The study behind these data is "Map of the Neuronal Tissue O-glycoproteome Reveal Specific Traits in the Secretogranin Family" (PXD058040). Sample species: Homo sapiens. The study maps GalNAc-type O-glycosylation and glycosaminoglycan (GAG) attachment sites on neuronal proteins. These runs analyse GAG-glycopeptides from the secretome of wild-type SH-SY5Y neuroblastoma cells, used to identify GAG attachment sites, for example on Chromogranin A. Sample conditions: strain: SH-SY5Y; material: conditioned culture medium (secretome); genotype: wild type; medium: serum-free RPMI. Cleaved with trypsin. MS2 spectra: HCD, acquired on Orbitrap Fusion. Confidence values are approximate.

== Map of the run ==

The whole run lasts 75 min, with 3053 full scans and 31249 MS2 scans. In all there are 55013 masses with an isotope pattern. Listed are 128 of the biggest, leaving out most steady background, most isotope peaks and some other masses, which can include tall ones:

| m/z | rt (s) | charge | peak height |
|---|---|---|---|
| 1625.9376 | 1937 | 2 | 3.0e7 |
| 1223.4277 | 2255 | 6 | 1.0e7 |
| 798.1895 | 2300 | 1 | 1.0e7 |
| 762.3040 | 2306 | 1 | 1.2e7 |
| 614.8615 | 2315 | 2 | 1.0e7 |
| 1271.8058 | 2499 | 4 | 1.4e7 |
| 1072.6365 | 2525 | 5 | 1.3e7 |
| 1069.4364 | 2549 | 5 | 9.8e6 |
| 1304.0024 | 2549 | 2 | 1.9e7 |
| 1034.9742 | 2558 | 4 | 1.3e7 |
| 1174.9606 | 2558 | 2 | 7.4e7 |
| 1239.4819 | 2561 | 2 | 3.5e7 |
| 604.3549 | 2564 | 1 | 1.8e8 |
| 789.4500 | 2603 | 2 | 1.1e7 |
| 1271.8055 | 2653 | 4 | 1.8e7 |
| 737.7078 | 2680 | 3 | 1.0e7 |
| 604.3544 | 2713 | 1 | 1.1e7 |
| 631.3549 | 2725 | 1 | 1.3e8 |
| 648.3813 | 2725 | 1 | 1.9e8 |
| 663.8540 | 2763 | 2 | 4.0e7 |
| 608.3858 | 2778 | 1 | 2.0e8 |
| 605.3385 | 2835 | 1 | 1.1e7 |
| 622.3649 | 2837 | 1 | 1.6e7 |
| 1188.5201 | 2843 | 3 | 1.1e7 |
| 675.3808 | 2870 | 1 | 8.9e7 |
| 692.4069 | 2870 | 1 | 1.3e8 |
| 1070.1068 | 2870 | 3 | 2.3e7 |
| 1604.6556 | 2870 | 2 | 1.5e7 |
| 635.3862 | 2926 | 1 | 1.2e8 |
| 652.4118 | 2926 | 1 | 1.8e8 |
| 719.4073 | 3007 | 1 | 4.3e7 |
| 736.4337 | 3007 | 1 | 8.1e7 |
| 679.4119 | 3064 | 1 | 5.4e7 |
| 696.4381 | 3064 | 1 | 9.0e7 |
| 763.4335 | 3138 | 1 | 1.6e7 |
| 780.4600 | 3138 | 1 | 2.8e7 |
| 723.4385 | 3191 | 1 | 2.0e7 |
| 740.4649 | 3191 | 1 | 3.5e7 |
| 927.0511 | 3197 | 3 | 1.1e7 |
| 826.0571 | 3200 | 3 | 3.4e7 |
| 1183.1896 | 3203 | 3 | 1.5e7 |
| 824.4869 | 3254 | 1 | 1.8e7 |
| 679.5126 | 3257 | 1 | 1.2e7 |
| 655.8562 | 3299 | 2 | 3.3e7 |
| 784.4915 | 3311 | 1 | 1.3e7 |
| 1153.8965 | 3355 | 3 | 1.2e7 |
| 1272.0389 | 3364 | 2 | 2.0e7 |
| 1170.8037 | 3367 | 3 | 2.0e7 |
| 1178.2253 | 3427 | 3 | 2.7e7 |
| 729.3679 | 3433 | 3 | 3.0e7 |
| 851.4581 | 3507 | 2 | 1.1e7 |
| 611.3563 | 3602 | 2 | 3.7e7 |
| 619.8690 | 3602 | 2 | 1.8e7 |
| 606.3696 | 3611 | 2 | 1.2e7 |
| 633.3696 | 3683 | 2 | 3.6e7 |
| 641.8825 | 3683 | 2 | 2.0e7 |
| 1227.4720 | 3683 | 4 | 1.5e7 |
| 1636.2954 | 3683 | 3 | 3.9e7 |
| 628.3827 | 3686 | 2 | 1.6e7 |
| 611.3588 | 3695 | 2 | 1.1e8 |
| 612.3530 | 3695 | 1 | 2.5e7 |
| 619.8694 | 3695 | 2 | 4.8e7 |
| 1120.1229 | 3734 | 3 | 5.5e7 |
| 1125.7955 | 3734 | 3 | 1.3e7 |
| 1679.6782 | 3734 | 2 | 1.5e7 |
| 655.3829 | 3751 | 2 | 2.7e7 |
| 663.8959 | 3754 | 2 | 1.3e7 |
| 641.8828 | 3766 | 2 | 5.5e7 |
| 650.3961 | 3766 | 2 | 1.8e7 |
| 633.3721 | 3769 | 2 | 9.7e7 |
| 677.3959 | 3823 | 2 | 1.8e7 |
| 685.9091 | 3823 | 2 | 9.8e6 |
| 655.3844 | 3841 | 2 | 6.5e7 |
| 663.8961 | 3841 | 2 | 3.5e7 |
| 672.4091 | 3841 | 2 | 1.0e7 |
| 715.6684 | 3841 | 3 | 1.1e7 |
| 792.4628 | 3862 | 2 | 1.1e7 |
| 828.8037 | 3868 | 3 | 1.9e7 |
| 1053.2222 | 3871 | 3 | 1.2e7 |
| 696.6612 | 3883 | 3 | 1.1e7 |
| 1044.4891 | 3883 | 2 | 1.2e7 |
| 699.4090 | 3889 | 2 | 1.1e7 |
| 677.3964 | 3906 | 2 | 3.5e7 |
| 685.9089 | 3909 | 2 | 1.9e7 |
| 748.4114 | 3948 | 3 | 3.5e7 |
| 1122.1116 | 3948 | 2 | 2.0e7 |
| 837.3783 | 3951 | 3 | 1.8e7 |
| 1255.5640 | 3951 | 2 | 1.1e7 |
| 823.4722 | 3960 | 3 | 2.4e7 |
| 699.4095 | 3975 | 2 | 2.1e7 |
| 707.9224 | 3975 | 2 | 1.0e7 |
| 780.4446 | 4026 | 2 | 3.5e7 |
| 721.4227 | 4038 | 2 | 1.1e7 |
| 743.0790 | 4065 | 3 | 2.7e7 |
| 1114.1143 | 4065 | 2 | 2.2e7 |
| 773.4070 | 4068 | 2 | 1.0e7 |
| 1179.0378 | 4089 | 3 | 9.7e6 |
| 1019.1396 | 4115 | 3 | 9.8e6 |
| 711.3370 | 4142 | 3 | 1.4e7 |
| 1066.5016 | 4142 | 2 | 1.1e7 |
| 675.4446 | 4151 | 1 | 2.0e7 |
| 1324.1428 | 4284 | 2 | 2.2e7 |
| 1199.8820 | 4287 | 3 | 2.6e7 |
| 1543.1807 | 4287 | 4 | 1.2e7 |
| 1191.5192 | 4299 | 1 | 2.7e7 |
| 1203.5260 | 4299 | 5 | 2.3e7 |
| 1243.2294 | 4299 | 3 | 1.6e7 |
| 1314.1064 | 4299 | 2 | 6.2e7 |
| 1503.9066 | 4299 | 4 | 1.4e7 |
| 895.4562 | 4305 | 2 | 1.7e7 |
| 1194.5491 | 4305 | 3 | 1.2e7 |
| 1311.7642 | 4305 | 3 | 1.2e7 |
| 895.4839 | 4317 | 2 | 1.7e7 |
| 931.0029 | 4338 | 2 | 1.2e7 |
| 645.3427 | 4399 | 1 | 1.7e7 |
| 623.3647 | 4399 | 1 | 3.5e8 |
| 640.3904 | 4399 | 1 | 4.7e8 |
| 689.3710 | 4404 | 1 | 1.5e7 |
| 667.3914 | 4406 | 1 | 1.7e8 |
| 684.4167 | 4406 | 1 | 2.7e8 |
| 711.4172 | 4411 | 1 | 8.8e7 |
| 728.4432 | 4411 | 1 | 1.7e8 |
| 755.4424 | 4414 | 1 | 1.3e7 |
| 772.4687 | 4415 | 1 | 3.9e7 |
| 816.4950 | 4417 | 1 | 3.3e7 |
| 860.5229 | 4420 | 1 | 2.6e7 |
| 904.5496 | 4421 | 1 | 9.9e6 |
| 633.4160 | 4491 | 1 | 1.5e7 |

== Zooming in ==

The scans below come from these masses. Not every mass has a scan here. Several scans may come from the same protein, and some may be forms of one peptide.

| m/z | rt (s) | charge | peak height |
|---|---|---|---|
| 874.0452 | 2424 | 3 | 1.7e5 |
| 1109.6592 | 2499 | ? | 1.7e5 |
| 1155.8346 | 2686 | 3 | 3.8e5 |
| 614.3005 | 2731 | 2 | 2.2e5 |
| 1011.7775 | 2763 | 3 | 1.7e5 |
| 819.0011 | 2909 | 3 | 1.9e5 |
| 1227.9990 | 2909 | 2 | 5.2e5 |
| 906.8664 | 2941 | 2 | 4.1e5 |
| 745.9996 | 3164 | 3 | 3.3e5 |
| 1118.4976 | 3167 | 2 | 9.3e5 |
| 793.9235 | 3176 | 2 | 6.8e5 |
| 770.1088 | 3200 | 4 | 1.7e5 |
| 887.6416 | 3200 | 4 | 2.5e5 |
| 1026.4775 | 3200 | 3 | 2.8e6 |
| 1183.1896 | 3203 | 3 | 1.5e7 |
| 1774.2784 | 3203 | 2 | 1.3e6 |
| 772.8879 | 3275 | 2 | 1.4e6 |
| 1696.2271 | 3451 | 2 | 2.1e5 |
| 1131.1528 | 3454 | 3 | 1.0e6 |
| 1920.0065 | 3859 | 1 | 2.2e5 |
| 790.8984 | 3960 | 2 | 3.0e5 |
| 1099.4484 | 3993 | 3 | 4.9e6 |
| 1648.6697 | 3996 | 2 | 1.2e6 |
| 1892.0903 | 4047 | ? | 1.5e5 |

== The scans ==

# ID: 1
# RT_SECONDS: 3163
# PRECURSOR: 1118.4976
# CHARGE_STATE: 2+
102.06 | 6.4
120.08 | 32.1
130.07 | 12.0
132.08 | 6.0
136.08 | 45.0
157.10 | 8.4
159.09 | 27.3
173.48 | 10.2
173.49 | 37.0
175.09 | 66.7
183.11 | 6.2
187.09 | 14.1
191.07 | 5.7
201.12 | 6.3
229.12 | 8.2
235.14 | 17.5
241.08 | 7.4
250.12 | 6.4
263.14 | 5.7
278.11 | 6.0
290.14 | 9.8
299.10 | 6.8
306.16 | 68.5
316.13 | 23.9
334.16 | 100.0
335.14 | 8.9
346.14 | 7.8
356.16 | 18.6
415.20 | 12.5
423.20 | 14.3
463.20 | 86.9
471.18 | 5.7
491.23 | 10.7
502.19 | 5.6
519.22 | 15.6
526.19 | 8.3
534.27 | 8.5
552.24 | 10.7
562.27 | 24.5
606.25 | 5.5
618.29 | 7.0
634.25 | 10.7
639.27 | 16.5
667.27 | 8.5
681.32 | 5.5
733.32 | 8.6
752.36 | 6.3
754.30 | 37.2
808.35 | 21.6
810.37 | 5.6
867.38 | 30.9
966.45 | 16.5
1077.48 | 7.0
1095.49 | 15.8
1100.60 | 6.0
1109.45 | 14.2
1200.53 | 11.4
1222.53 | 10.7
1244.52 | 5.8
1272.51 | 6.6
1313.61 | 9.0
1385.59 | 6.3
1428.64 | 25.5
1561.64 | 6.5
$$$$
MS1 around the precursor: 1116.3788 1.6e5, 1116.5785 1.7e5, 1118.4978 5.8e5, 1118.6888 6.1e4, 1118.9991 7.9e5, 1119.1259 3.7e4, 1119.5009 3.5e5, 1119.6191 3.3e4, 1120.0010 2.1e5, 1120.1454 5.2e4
Leading candidate: FWEVISDEHGIDPSGNYVGD
Assignment confidence: 0.90
Lower-ranked matches: none found
From: Tubulin beta-3 chain (TUBB3, Q13509)
Peak labels:
imm. E	102.06
imm. F	120.08
imm. Y	136.08
internal VG	157.10
imm. W	159.09
internal IS-H2O	183.11
y2+	191.07
internal IS	201.12
internal EV	229.12
internal YV-CO	235.14
internal NY-CO	250.12
internal YV	263.14
internal NY	278.11
y3+	290.14
a2+	306.16
internal WE	316.13
b2+	334.16
internal GNY	335.14
internal PSGN	356.16
internal WEV	415.20
internal HGID	423.20
b3+	463.20
internal PSGNY	519.22
a4+	534.27
b4+	562.27
y6-H2O+	606.25
internal PSGNYV	618.29
y8+	808.35
b10+	1200.53
b11+	1313.61
b12+	1428.64
y15+	1561.64

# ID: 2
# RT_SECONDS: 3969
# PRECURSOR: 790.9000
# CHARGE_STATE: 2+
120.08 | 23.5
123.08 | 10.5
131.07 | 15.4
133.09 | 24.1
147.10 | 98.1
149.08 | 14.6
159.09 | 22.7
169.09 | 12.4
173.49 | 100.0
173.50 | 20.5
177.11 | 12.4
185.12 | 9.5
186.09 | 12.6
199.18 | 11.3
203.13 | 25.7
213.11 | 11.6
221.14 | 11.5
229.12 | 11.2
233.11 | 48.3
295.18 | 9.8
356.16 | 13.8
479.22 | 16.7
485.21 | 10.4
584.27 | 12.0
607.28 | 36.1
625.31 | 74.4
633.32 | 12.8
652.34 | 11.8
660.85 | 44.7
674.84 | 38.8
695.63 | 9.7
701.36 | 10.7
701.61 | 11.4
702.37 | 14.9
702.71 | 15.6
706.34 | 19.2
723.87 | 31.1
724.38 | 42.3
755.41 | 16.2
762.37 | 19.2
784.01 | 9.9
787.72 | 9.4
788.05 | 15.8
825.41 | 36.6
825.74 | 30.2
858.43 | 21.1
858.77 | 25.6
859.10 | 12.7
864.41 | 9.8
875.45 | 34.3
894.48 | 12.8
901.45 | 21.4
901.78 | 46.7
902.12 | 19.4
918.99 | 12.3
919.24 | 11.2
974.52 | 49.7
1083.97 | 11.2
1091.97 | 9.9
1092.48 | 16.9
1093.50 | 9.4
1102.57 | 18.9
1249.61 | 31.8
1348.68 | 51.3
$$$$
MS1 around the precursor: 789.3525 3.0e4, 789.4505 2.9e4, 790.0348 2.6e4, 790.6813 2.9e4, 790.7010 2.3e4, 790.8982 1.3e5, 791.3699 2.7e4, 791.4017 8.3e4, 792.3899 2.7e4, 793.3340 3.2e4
Leading candidate: LGFSEVELVQM[+15.9949]VVD
Assignment confidence: 0.99
Lower-ranked matches: none found
From: Creatine kinase B-type (CKB, P12277)
Peak labels:
imm. F	120.08
y2+	233.11
y4+	479.22
y5+	607.28
b6+	633.32
y6+	706.34
b7+	762.37
b8+	875.45
b9+	974.52
b10+	1102.57
b11+	1249.61
b12+	1348.68

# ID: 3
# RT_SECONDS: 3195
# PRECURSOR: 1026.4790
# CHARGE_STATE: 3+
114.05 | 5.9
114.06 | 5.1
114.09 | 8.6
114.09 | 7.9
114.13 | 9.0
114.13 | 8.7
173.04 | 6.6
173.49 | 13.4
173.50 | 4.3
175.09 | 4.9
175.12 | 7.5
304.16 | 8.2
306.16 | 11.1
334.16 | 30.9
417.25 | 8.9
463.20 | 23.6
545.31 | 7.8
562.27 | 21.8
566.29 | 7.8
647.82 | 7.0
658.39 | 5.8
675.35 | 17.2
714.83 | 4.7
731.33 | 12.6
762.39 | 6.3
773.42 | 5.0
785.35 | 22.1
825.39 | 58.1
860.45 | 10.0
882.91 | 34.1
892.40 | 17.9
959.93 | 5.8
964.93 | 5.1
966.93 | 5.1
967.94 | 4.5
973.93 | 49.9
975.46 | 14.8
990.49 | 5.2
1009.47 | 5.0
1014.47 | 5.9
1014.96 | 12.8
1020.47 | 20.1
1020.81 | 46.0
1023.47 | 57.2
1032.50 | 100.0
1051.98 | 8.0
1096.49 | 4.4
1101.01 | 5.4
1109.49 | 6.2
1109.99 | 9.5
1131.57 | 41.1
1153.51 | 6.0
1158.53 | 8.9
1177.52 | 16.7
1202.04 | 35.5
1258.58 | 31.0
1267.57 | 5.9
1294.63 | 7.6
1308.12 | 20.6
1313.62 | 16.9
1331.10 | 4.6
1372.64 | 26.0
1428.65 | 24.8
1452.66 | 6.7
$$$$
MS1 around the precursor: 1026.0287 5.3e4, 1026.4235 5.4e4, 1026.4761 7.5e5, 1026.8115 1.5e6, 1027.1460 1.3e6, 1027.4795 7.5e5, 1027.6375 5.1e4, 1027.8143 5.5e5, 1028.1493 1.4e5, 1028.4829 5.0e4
Compared with scan 1, this peptide measures about 841.43 Da heavier. Shared peaks include that scan's b2+, b3+, b4+, b11+ and b12+. Shifted by that mass: that scan's y2+ to 1032.50 (y9+ here), y3+ to 1131.57 (y10+ here).
Leading candidate: FWEVISDEHGIDPSGNYVGDSDLQLER
Assignment confidence: 0.99
Lower-ranked matches: none found
From: Tubulin beta-3 chain (TUBB3, Q13509)
Peak labels:
y1+	175.12
y2+	304.16
a2+	306.16
b2+	334.16
y3+	417.25
b3+	463.20
y4+	545.31
b4+	562.27
y10++	566.29
y11++	647.82
y5+	658.39
b5+	675.35
b12++	714.83
b6+	762.39
y6+	773.42
y15++	825.39
y7+	860.45
y16++	882.91
b16++	892.40
b17-H2O++	964.93
b17++	973.93
b18-NH3++	1014.96
parent-H2O+++	1020.47
parent-NH3+++	1020.81
b18++	1023.47
y9+	1032.50
b19++	1051.98
y20++	1101.01
b20++	1109.49
b20++ M+1	1109.99
y10+	1131.57
y21++	1158.53
y22++	1202.04
y23++	1258.58
y11+	1294.63
y24++	1308.12
b11+	1313.62
b24++	1331.10
y25++	1372.64
b12+	1428.65

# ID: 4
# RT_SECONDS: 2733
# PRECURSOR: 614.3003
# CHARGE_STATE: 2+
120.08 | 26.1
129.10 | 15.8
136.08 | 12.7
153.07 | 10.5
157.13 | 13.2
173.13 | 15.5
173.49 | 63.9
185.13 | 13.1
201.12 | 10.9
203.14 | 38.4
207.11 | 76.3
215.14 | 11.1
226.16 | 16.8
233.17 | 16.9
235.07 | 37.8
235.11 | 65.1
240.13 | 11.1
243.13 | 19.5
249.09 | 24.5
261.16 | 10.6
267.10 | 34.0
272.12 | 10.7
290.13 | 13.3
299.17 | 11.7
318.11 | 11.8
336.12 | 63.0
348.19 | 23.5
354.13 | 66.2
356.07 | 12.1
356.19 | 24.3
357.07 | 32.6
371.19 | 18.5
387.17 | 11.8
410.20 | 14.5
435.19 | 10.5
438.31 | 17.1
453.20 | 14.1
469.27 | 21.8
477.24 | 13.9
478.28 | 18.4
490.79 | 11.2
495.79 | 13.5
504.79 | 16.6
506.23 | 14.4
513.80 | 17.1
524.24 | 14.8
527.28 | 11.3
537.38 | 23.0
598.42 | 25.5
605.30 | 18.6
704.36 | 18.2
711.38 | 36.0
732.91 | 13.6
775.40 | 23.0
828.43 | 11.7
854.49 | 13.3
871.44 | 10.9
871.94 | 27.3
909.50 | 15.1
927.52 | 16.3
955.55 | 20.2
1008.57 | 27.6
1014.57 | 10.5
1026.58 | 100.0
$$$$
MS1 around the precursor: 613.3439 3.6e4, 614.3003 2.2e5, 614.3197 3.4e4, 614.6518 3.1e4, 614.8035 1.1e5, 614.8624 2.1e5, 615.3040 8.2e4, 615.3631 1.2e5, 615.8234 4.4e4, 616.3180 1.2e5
Leading candidate: SFIEQVAVSM[+15.9949]T
Assignment confidence: 0.99
Lower-ranked matches: none found
From: Pterin-4-alpha-carbinolamine dehydratase (PCBD1, P61457)
Peak labels:
imm. F	120.08
a2+	207.11
b2+	235.11
y2-H2O+	249.09
y2+	267.10
y3-CH4SO+	290.13
internal QVA	299.17
y3-H2O+	336.12
b3+	348.19
y3+	354.13
internal IEQ	371.19
y4-H2O+	435.19
y4+	453.20
b4+	477.24
y5-H2O+	506.23
y5+	524.24
b5+	605.30
b6+	704.36
b7+	775.40

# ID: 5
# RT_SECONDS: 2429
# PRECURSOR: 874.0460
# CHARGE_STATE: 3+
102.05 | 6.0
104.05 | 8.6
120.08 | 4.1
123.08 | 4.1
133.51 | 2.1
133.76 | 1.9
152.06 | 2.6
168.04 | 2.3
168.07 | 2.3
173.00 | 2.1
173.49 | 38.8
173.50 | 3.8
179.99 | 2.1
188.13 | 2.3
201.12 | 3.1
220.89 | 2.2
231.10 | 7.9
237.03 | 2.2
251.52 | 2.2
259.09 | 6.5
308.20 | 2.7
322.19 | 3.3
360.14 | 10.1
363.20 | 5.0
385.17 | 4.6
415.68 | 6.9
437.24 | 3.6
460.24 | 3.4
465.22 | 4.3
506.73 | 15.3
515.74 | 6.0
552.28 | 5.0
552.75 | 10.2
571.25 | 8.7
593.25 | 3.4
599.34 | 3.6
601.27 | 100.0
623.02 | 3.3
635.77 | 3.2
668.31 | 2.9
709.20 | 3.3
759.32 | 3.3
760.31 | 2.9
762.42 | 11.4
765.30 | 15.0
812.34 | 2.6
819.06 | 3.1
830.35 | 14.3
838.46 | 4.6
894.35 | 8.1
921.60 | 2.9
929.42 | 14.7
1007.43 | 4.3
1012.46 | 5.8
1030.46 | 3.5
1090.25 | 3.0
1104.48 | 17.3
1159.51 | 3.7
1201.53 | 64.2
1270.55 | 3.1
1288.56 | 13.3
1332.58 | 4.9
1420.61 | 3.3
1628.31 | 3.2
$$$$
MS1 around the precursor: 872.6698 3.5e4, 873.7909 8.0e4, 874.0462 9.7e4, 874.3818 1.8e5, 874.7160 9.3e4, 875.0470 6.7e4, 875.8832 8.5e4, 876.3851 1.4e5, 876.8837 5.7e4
Leading candidate: PTADDTSAAVTEEMPPLEGDDDTSR
Assignment confidence: 0.99
Lower-ranked matches: none found
From: Heat shock protein HSP 90-alpha (HSP90AA1, P07900) (or a close relative)
Peak labels:
imm. E	102.05
imm. M	104.05
internal VT	201.12
internal TE	231.10
internal EE	259.09
internal PPL	308.20
internal TEE	360.14
y3+	363.20
b4+	385.17
internal PPLE	437.24
y10++	552.75
y5+	593.25
y11++	601.27
b8+	759.32
y7+	765.30
b9-H2O+	812.34
b9+	830.35
y8+	894.35
b10+	929.42
y9+	1007.43
b11-H2O+	1012.46
b11+	1030.46
y10+	1104.48
b12+	1159.51
y11+	1201.53
b13-H2O+	1270.55
b13+	1288.56
y12+	1332.58

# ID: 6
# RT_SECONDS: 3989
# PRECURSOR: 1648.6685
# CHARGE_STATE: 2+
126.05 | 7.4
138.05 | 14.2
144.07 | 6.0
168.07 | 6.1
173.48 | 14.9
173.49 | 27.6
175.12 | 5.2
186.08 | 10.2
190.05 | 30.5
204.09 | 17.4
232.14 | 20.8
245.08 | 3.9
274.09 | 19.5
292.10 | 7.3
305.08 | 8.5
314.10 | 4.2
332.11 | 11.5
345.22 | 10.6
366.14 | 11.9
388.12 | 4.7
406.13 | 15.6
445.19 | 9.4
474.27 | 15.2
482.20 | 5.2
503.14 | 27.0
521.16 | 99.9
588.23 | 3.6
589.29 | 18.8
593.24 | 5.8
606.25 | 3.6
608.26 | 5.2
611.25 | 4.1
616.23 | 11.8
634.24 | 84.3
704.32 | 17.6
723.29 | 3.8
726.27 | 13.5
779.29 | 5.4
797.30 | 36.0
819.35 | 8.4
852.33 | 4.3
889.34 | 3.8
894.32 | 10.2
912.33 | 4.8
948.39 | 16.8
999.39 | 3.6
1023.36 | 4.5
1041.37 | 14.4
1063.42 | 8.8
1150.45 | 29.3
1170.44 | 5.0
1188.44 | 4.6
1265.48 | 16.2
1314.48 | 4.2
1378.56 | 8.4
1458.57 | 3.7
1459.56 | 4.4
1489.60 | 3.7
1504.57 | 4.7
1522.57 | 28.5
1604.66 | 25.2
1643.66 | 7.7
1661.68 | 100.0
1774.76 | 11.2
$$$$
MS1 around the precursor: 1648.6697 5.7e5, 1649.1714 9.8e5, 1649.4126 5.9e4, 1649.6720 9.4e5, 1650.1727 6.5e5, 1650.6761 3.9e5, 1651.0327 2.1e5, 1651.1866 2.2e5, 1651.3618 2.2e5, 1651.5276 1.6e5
Leading candidate: [+42.0106]-M[+15.9949]DTDLYDEFGNYIGPELDSDEDDDELGR
Assignment confidence: 0.99
Lower-ranked matches: none found
From: 116 kDa U5 small nuclear ribonucleoprotein component (EFTUD2, Q15029)
Peak labels:
y1+	175.12
b1+	190.05
y2+	232.14
internal DE	245.08
b2+	305.08
internal DTD-H2O	314.10
internal DTD	332.11
y3+	345.22
b3-H2O+	388.12
b3+	406.13
internal DTDL	445.19
y4+	474.27
internal FGNY	482.20
b4-H2O+	503.14
b4+	521.16
y5+	589.29
a5+	606.25
b5-H2O+	616.23
b5+	634.24
y6+	704.32
b6-H2O+	779.29
b6+	797.30
y7+	819.35
b7-H2O+	894.32
b7+	912.33
y8+	948.39
b8-H2O+	1023.36
b8+	1041.37
y9+	1063.42
y10+	1150.45
b9-H2O+	1170.44
b9+	1188.44
y11+	1265.48
y12+	1378.56
b12-CH4SO+	1458.57
b12-CH4SO+ M+1	1459.56
y13-H2O+	1489.60
b12-H2O+	1504.57
b12+	1522.57
y14+	1604.66
y15-H2O+	1643.66
y15+	1661.68
y16+	1774.76

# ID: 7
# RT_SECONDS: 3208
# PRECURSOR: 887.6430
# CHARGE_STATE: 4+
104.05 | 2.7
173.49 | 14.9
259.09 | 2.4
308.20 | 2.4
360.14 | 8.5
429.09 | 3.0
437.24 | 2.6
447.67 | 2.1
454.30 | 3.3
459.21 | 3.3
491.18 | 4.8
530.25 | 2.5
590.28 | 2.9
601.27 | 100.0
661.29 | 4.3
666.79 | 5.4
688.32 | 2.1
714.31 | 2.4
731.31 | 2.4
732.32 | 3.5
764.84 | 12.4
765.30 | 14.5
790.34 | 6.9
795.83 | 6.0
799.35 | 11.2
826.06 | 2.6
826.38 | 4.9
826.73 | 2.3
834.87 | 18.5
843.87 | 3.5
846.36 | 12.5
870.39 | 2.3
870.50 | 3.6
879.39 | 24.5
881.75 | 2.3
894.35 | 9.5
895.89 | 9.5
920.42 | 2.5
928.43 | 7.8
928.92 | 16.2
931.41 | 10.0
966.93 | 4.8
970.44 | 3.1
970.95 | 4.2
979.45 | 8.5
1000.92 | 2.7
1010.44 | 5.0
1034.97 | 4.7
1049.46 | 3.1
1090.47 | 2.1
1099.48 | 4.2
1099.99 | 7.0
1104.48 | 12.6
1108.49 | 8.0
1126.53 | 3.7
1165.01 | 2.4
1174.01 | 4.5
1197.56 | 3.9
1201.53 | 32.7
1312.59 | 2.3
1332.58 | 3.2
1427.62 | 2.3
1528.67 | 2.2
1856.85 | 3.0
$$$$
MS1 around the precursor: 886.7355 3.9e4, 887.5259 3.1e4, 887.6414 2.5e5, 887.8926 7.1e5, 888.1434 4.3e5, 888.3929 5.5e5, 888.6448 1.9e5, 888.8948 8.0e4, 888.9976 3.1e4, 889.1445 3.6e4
Compared with scan 5, this peptide measures about 927.43 Da heavier. The peaks in common include that scan's y7+, y8+, y10+, y11+, y11++ and y12+. Shifted by that mass: scan 5's b4+ to 1312.59 (b13+ here), b10+ to 1856.85 (b19+ here).
Leading candidate: LGLGIDEDDPTADDTSAAVTEEMPPLEGDDDTSR
Assignment confidence: 0.99
Lower-ranked matches: none found
From: Heat shock protein HSP 90-alpha (HSP90AA1, P07900)
Peak labels:
imm. M	104.05
internal EE	259.09
internal PPL	308.20
internal TEE	360.14
internal PPLE	437.24
y8++	447.67
b5+	454.30
internal VTEE	459.21
internal TEEM	491.18
y11++	601.27
y12++	666.79
y13++	731.31
y7+	765.30
y14++	795.83
y15++	846.36
y8+	894.35
y16++	895.89
b9+	928.43
y17++	931.41
y18++	966.93
y19++	1010.44
y10+	1104.48
b11+	1126.53
b12+	1197.56
y11+	1201.53
b13+	1312.59
y12+	1332.58
b14+	1427.62
b15+	1528.67
b19+	1856.85

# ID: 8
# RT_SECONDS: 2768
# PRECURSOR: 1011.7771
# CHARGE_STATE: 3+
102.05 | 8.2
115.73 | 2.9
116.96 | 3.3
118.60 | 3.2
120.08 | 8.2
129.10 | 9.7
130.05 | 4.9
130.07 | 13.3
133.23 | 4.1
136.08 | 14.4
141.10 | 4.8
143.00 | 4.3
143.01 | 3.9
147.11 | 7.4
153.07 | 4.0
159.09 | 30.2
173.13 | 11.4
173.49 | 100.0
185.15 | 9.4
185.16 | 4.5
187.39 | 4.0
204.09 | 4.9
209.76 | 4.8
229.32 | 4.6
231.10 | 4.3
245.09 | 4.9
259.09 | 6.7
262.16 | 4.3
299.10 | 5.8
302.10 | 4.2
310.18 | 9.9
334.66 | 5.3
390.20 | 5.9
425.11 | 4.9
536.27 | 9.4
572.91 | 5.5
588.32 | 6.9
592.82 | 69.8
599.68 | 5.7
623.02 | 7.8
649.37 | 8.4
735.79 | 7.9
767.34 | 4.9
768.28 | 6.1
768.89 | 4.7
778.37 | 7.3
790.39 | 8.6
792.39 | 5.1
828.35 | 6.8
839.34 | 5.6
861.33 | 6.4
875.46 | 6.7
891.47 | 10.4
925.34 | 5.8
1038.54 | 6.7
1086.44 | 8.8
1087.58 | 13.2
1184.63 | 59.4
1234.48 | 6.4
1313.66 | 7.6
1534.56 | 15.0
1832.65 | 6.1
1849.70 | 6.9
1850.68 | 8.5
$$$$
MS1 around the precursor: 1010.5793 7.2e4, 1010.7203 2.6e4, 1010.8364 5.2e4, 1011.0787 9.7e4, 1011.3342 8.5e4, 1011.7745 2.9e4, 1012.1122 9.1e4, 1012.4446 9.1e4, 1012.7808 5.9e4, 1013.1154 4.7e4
Leading candidate: K[+57.0215]PEDWDEEM[+15.9949]DGEWEPPVIQNPEYK
Assignment confidence: 0.10
Lower-ranked matches: KPE[+57.0215]DWDEEM[+15.9949]DGEWEPPVIQNPEYK 0.05; KPEDWD[+57.0215]EEM[+15.9949]DGEWEPPVIQNPEYK 0.05; KPED[+57.0215]WDEEM[+15.9949]DGEWEPPVIQNPEYK 0.05
Positional isomers that this scan does not fully resolve.
From: Calreticulin (CALR, P27797), if the peptide is right
Peak labels under the best match:
imm. E	102.05
y1-H2O+	129.10
imm. Y	136.08
y1+	147.11
imm. W	159.09
internal EE-CO	231.10
internal EE	259.09
internal DGE	302.10
y2+	310.18
y4+	536.27
y10++	592.82
internal PPVIQN	649.37
y6+	778.37
b6+	828.35
y7+	891.47
b14++	925.34
b8+	1086.44
y9+	1087.58
y10+	1184.63
y11+	1313.66
b12+	1534.56
b14-NH3+	1832.65
b14+	1849.70

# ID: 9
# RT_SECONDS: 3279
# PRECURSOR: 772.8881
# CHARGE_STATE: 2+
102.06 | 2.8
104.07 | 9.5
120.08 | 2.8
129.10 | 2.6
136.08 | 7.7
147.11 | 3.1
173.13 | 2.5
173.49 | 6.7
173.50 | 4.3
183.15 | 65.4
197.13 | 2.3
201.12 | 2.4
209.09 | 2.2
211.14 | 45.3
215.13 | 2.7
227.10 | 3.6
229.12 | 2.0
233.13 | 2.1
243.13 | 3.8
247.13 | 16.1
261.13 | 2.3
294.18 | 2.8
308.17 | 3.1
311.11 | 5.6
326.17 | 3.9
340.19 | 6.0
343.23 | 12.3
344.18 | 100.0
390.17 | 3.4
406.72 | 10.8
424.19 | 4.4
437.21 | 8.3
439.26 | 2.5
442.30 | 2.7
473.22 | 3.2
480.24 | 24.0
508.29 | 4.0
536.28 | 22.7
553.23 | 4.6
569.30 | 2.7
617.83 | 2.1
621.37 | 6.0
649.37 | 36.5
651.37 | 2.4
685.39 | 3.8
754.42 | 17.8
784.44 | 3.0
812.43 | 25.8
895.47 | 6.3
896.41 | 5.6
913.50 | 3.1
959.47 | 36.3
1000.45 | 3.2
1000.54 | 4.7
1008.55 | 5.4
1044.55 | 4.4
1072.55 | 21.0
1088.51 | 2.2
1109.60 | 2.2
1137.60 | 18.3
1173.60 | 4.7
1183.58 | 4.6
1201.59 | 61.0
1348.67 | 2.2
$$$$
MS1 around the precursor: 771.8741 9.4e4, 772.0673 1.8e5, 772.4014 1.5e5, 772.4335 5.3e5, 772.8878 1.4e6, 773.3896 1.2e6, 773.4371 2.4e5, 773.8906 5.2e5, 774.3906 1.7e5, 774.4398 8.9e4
Leading candidate: HGLEVIYM[+15.9949]IEPID
Assignment confidence: 0.99
Lower-ranked matches: none found
From: Heat shock protein HSP 90-alpha (HSP90AA1, P07900)
Peak labels:
imm. E	102.06
imm. Y	136.08
internal PI-CO	183.15
internal EP-H2O	209.09
internal PI	211.14
internal EP	227.10
y2-H2O+	229.12
internal M[+15.9949]I-CO	233.13
internal LE	243.13
y2+	247.13
internal M[+15.9949]I	261.13
b3+	308.17
internal YM[+15.9949]	311.11
y3-H2O+	326.17
internal IEP	340.19
y3+	344.18
internal M[+15.9949]IE	390.17
b7++	406.72
internal IYM[+15.9949]	424.19
b4+	437.21
y4+	473.22
b8++	480.24
a5+	508.29
b5+	536.28
internal YM[+15.9949]IE	553.23
a6+	621.37
b6+	649.37
a7+	784.44
b7+	812.43
b8-CH4SO+	895.47
y7+	896.41
b8+	959.47
b9-CH4SO+	1008.55
a9+	1044.55
b9+	1072.55
b10-CH4SO+	1137.60
a10+	1173.60
b10-H2O+	1183.58
b10+	1201.59

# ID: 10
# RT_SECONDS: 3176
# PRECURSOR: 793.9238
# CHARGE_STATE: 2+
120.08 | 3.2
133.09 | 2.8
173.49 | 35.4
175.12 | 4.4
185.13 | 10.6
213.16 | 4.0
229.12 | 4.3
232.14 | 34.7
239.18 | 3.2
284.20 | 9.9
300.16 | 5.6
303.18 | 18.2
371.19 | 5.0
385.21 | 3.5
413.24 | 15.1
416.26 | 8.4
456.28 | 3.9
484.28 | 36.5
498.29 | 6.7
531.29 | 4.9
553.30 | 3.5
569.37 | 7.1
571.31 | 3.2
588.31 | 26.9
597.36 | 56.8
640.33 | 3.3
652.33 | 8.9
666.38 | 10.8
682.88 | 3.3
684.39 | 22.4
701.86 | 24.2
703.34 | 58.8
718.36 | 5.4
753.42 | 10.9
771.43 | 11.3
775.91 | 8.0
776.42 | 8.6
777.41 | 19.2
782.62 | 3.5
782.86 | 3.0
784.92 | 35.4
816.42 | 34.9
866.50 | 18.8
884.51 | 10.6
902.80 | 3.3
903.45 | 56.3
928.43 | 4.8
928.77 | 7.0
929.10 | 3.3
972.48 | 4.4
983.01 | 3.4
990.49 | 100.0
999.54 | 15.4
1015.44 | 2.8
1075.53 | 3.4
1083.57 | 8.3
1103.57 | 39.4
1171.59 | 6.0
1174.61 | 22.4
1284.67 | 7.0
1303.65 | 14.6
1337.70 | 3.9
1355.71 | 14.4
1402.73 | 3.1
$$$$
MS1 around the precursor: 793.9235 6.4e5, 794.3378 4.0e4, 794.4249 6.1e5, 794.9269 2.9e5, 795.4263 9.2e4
Leading candidate: LAVEALSSLDGDLAGR
Assignment confidence: 0.99
Lower-ranked matches: none found
From: Creatine kinase B-type (CKB, P12277)
Peak labels:
y1+	175.12
b2+	185.13
internal VE	229.12
y2+	232.14
b3+	284.20
internal AVE	300.16
y3+	303.18
internal AVEA	371.19
b4+	413.24
y4+	416.26
a5+	456.28
b5+	484.28
y5+	531.29
a6+	569.37
y6+	588.31
b6+	597.36
y13++	652.33
b7-H2O+	666.38
b7+	684.39
y14++	701.86
y7+	703.34
b8-H2O+	753.42
b8+	771.43
parent-H2O++	784.92
y8+	816.42
b9-H2O+	866.50
b9+	884.51
y9+	903.45
y10-H2O+	972.48
y10+	990.49
b10+	999.54
y11+	1103.57
b12+	1171.59
y12+	1174.61
b13+	1284.67
y13+	1303.65
b14-H2O+	1337.70
b14+	1355.71
y14+	1402.73

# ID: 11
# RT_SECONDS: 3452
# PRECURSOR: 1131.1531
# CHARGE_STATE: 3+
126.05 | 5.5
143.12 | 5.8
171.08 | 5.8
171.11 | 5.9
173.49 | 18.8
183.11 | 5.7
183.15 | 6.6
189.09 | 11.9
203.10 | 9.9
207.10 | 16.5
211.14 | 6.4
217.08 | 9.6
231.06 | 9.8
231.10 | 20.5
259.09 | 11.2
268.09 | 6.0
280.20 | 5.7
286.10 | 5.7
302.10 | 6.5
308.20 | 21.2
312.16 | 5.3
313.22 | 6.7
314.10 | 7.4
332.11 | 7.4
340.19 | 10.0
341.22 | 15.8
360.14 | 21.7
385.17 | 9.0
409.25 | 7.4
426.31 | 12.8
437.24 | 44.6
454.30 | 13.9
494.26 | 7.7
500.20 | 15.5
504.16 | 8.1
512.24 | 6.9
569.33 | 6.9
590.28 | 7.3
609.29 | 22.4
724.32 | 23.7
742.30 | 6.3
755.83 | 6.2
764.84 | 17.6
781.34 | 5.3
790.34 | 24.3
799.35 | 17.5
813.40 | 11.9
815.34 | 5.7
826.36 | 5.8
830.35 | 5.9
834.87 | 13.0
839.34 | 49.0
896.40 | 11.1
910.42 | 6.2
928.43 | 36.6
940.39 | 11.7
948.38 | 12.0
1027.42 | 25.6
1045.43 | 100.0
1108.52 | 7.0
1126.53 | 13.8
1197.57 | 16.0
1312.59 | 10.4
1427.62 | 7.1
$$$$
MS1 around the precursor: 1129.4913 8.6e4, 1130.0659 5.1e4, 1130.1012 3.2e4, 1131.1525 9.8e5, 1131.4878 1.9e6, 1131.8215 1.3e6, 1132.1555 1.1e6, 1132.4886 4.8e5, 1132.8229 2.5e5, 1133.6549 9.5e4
Compared with scan 7, this peptide measures about 156.11 Da lighter. The peaks in common include that scan's b5+, b9+, b11+, b12+, b13+ and b14+. Moved by the same mass: that scan's y10+ to 948.38 (y9+ here), y11+ to 1045.43 (y10+ here).
Leading candidate: LGLGIDEDDPTADDTSAAVTEEMPPLEGDDDTS
Assignment confidence: 0.90
Lower-ranked matches: none found
From: Heat shock protein HSP 90-alpha (HSP90AA1, P07900)
Peak labels:
a2+	143.12
b2+	171.11
y2-H2O+	189.09
y2+	207.10
internal ADD	302.10
internal PPL	308.20
a4+	313.22
internal DDT-H2O	314.10
internal DDT	332.11
internal PLE	340.19
b4+	341.22
internal TEE	360.14
internal DPTA	385.17
a5+	426.31
internal PPLE	437.24
b5+	454.30
internal PPLEG	494.26
internal PTADD	500.20
internal PLEGD	512.24
b6+	569.33
internal PPLEGD	609.29
b8+	813.40
b9-H2O+	910.42
b9+	928.43
y9+	948.38
y10-H2O+	1027.42
y10+	1045.43
b11-H2O+	1108.52
b11+	1126.53
b12+	1197.57
b13+	1312.59
b14+	1427.62

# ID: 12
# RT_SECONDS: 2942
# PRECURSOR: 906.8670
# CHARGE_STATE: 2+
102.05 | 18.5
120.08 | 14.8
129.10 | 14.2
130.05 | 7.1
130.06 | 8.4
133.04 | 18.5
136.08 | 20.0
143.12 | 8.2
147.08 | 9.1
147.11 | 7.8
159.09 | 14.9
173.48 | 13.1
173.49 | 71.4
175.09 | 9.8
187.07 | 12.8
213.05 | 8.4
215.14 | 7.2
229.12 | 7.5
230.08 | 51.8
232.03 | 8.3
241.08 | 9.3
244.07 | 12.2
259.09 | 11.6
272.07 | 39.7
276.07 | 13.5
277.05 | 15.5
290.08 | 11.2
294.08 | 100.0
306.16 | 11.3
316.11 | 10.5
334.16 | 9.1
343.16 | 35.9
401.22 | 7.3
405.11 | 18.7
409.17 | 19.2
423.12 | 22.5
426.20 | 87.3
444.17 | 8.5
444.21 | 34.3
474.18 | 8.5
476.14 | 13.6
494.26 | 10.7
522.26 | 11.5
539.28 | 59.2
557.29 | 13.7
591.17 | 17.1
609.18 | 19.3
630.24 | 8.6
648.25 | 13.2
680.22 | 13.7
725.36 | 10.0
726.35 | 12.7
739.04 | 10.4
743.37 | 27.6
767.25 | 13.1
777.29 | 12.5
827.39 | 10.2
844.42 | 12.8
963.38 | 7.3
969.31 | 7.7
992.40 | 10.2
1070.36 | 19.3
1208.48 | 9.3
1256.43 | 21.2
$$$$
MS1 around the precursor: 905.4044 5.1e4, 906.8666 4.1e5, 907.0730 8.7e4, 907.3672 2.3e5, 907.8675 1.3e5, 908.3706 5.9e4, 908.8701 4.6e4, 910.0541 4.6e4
Leading candidate: DNLTLWTSDSAGEEC[+57.0215]D
Assignment confidence: 0.99
Lower-ranked matches: none found
From: 14-3-3 protein theta (YWHAQ, P27348)
Peak labels:
imm. E	102.05
imm. C(cam)	133.04
imm. W	159.09
internal GE	187.07
b2-NH3+	213.05
internal LT	215.14
b2+	230.08
internal EE-H2O	241.08
internal EE	259.09
internal EC[+57.0215]-H2O	272.07
y2-H2O+	276.07
internal EC[+57.0215]	290.08
y2+	294.08
internal GEE	316.11
b3+	343.16
internal TLW	401.22
y3-H2O+	405.11
y3+	423.12
b4-H2O+	426.20
b4+	444.21
internal GEEC[+57.0215]	476.14
b5-H2O+	539.28
b5+	557.29
y5-H2O+	591.17
y5+	609.18
y6+	680.22
b6-H2O+	725.36
b6-NH3+	726.35
b6+	743.37
y7+	767.25
b7-NH3+	827.39
b7+	844.42
y9+	969.31
y10+	1070.36
y11+	1256.43

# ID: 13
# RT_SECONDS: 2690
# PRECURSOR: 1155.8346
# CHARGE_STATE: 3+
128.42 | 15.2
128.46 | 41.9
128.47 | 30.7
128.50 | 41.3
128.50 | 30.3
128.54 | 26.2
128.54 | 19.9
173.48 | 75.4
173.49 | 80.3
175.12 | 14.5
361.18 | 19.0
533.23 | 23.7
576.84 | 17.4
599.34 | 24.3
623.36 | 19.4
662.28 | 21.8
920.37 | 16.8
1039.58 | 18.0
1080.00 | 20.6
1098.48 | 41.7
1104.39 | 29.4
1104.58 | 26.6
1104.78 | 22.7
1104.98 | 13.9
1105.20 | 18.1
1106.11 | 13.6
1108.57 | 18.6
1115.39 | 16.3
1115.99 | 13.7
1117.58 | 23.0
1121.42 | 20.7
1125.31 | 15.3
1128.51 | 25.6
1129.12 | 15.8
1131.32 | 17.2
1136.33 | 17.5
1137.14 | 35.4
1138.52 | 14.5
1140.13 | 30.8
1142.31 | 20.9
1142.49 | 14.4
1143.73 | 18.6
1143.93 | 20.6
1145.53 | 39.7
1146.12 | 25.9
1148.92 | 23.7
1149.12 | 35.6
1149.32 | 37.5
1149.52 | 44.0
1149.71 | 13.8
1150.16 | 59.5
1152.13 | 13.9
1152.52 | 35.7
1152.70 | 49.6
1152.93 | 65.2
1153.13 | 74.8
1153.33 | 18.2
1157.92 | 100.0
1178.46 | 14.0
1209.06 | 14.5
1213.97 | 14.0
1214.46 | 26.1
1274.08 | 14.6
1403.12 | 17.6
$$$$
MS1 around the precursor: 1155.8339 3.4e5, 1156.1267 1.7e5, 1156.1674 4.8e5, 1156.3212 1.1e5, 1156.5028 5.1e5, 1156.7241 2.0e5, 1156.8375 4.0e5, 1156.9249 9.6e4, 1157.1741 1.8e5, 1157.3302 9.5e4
Leading candidate: ATPSKPSGLSLLPDYEDEEEEEEEEEGDGER
Assignment confidence: 0.90
Lower-ranked matches: none found
From: Zinc finger protein 830 (ZNF830, Q96NB3)
Peak labels:
y1+	175.12
y3+	361.18
y5+	533.23
b12++	576.84
y6+	662.28
y8+	920.37
b11+	1039.58
b20++	1080.00
y29+++	1098.48
y19-NH3++	1148.92
parent-NH3+++	1150.16
y10+	1178.46
b22++	1209.06
y20++	1213.97
y20++ M+1	1214.46

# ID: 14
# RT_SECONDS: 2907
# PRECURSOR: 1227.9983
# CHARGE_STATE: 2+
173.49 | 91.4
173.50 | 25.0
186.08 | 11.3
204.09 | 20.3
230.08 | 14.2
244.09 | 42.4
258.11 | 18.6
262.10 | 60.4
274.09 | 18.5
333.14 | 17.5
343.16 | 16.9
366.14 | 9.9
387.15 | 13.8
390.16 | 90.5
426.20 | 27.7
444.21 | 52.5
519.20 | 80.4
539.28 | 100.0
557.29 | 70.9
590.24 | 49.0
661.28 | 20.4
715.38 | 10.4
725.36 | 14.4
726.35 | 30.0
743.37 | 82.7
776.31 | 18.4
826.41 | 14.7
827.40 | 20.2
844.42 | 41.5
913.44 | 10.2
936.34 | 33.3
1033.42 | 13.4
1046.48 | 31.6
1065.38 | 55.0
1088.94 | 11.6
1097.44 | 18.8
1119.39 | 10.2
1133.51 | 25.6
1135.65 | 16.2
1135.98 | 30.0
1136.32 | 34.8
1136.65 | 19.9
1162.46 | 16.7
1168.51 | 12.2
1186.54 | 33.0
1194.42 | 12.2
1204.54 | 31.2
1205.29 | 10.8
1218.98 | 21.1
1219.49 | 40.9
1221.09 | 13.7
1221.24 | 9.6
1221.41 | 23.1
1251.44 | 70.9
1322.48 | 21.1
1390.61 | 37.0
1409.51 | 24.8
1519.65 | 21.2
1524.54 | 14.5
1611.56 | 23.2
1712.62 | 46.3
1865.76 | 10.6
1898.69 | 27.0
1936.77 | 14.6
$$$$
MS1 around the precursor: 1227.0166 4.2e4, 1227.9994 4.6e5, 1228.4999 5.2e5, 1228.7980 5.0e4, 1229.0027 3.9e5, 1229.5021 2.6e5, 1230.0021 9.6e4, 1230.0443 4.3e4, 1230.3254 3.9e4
Compared with scan 12, this peptide measures about 642.26 Da heavier. Recurring here: that scan's b2+, b3+, b4+, b5+, b6+ and b7+. Shifted by that mass: scan 12's y2+ to 936.34 (y9+ here), y3+ to 1065.38 (y10+ here), y5+ to 1251.44 (y12+ here), y6+ to 1322.48 (y13+ here), y7+ to 1409.51 (y14+ here).
Leading candidate: DNLTLWTSDSAGEEC[+57.0215]DAAEGAEN
Assignment confidence: 0.99
Lower-ranked matches: none found
From: 14-3-3 protein theta (YWHAQ, P27348)
Peak labels:
b2+	230.08
y2-H2O+	244.09
internal AGE	258.11
y2+	262.10
y3+	333.14
b3+	343.16
internal AGEE	387.15
y4+	390.16
b4-H2O+	426.20
b4+	444.21
y5+	519.20
b5-H2O+	539.28
b5+	557.29
y6+	590.24
y7+	661.28
a6+	715.38
b6-H2O+	725.36
b6-NH3+	726.35
b6+	743.37
y8+	776.31
b7-H2O+	826.41
b7-NH3+	827.40
b7+	844.42
b8-H2O+	913.44
y9+	936.34
b9+	1046.48
y10+	1065.38
b10+	1133.51
b11-H2O+	1186.54
y11+	1194.42
b11+	1204.54
parent-H2O++	1218.98
parent-NH3++	1219.49
y12+	1251.44
y13+	1322.48
b13+	1390.61
y14+	1409.51
b14+	1519.65
y15+	1524.54
y16+	1611.56
y17+	1712.62
b17+	1865.76
y18+	1898.69
b18+	1936.77

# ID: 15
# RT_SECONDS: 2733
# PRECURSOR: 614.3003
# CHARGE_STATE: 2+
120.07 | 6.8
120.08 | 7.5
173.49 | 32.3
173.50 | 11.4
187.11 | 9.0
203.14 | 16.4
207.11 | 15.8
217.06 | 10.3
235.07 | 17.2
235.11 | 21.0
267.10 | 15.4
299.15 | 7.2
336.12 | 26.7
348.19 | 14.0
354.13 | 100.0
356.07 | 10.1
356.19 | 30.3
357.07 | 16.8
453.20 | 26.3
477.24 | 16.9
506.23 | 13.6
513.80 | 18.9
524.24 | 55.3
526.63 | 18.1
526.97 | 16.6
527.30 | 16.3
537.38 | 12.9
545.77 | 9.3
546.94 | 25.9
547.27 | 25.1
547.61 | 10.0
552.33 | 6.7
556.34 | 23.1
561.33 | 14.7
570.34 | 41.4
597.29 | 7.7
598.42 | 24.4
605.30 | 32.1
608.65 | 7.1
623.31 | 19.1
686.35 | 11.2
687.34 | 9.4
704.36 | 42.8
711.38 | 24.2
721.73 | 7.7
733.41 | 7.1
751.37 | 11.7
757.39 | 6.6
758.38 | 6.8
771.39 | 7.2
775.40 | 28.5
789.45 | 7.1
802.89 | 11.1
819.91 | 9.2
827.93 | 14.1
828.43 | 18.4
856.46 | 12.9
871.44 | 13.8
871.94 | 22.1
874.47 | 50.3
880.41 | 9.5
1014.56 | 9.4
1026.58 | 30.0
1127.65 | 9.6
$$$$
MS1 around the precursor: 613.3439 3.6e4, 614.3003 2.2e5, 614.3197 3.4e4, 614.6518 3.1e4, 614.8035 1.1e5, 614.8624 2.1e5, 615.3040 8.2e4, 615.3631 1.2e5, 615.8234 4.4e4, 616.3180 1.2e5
The same precursor as scan 4 and at about the same time. Shared peaks include scan 4's b4+, b5+, b6+, b7+, y2+, y3+, y4+ and y5+.
Leading candidate: SFIEQVAVSM[+15.9949]T
Assignment confidence: 0.99
Lower-ranked matches: none found
From: Pterin-4-alpha-carbinolamine dehydratase (PCBD1, P61457)
Peak labels:
y1+	120.07
imm. F	120.08
internal VS	187.11
a2+	207.11
internal SM[+15.9949]-H2O	217.06
internal SM[+15.9949]	235.07
b2+	235.11
y2+	267.10
y3-H2O+	336.12
b3+	348.19
y3+	354.13
y4+	453.20
b4+	477.24
y5-H2O+	506.23
y5+	524.24
b5+	605.30
y6+	623.31
b6-H2O+	686.35
b6-NH3+	687.34
b6+	704.36
y7+	751.37
b7-H2O+	757.39
b7+	775.40
b8-H2O+	856.46
b8+	874.47
y8+	880.41

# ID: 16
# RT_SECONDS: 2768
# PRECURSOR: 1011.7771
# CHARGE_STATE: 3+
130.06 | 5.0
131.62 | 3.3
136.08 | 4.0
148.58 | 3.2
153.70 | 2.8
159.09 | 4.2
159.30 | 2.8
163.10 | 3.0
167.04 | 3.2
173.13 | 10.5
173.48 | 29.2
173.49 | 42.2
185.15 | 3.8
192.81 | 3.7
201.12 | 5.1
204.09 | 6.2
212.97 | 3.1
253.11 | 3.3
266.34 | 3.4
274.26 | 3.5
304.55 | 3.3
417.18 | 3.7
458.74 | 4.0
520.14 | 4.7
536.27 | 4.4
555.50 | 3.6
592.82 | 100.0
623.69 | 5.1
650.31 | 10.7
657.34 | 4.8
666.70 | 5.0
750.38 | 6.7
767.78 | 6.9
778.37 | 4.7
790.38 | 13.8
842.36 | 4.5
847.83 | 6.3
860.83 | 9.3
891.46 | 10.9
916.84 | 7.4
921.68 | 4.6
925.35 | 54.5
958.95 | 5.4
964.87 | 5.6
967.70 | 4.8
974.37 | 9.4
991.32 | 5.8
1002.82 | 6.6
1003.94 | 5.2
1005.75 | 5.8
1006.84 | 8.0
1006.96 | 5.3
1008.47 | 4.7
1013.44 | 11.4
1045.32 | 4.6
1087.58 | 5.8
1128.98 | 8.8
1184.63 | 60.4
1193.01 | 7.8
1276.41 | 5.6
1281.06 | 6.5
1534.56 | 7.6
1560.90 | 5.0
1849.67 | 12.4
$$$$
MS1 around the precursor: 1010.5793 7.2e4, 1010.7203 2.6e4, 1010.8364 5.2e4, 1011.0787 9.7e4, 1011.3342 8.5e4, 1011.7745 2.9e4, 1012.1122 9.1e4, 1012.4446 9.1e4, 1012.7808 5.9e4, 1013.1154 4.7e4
Leading candidate: no confident match

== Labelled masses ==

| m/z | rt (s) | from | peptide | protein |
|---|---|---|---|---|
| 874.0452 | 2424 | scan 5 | PTADDTSAAVTEEMPPLEGDDDTSR | HSP90AA1 (or a close relative) |
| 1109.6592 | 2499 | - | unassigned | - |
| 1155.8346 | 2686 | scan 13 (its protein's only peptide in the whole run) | ATPSKPSGLSLLPDYEDEEEEEEEEEGDGER | ZNF830 (rests on one peptide) |
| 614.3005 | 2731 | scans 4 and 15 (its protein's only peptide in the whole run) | SFIEQVAVSM[+15.9949]T | PCBD1 (rests on one peptide) |
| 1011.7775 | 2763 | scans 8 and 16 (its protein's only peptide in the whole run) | K[+57.0215]PEDWDEEM[+15.9949]DGEWEPPVIQNPEYK (only a guess) | CALR, if the peptide is right (rests on one peptide) |
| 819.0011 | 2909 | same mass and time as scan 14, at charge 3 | DNLTLWTSDSAGEEC[+57.0215]DAAEGAEN | YWHAQ |
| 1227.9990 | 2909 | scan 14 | DNLTLWTSDSAGEEC[+57.0215]DAAEGAEN | YWHAQ |
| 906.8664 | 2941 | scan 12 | DNLTLWTSDSAGEEC[+57.0215]D | YWHAQ |
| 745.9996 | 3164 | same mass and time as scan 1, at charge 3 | FWEVISDEHGIDPSGNYVGD | TUBB3 |
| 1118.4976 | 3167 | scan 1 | FWEVISDEHGIDPSGNYVGD | TUBB3 |
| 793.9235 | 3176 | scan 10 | LAVEALSSLDGDLAGR | CKB |
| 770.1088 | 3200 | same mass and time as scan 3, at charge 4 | FWEVISDEHGIDPSGNYVGDSDLQLER | TUBB3 |
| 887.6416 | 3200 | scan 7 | LGLGIDEDDPTADDTSAAVTEEMPPLEGDDDTSR | HSP90AA1 |
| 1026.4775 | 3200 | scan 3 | FWEVISDEHGIDPSGNYVGDSDLQLER | TUBB3 |
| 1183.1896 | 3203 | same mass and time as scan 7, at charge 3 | LGLGIDEDDPTADDTSAAVTEEMPPLEGDDDTSR | HSP90AA1 |
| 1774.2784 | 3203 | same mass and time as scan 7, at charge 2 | LGLGIDEDDPTADDTSAAVTEEMPPLEGDDDTSR | HSP90AA1 |
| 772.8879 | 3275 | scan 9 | HGLEVIYM[+15.9949]IEPID | HSP90AA1 |
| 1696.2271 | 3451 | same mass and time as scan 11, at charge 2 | LGLGIDEDDPTADDTSAAVTEEMPPLEGDDDTS | HSP90AA1 |
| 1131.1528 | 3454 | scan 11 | LGLGIDEDDPTADDTSAAVTEEMPPLEGDDDTS | HSP90AA1 |
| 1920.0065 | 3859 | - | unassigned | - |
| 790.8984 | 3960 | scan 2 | LGFSEVELVQM[+15.9949]VVD | CKB |
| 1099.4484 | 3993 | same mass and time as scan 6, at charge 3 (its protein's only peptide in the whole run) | [+42.0106]-M[+15.9949]DTDLYDEFGNYIGPELDSDEDDDELGR | EFTUD2 (rests on one peptide) |
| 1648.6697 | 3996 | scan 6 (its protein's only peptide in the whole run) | [+42.0106]-M[+15.9949]DTDLYDEFGNYIGPELDSDEDDDELGR | EFTUD2 (rests on one peptide) |
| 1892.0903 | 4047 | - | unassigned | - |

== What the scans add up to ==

- Scans 1 and 3: 2 peptides of Tubulin beta-3 chain (TUBB3, Q13509). These scans cover residues 20-46 of its 450 residues.
- Scans 2 and 10: 2 peptides of Creatine kinase B-type (CKB, P12277). These scans cover residues 157-172 and 342-355 of its 381 residues.
- Scans 5, 7, 9 and 11: 4 peptides of Heat shock protein HSP 90-alpha (HSP90AA1, P07900). These scans cover residues 514-526 and 694-727 of its 732 residues. 1 of the peptides could also come from a close relative.
- Scans 12 and 14: 2 peptides of 14-3-3 protein theta (YWHAQ, P27348). These scans cover residues 223-245 of its 245 residues.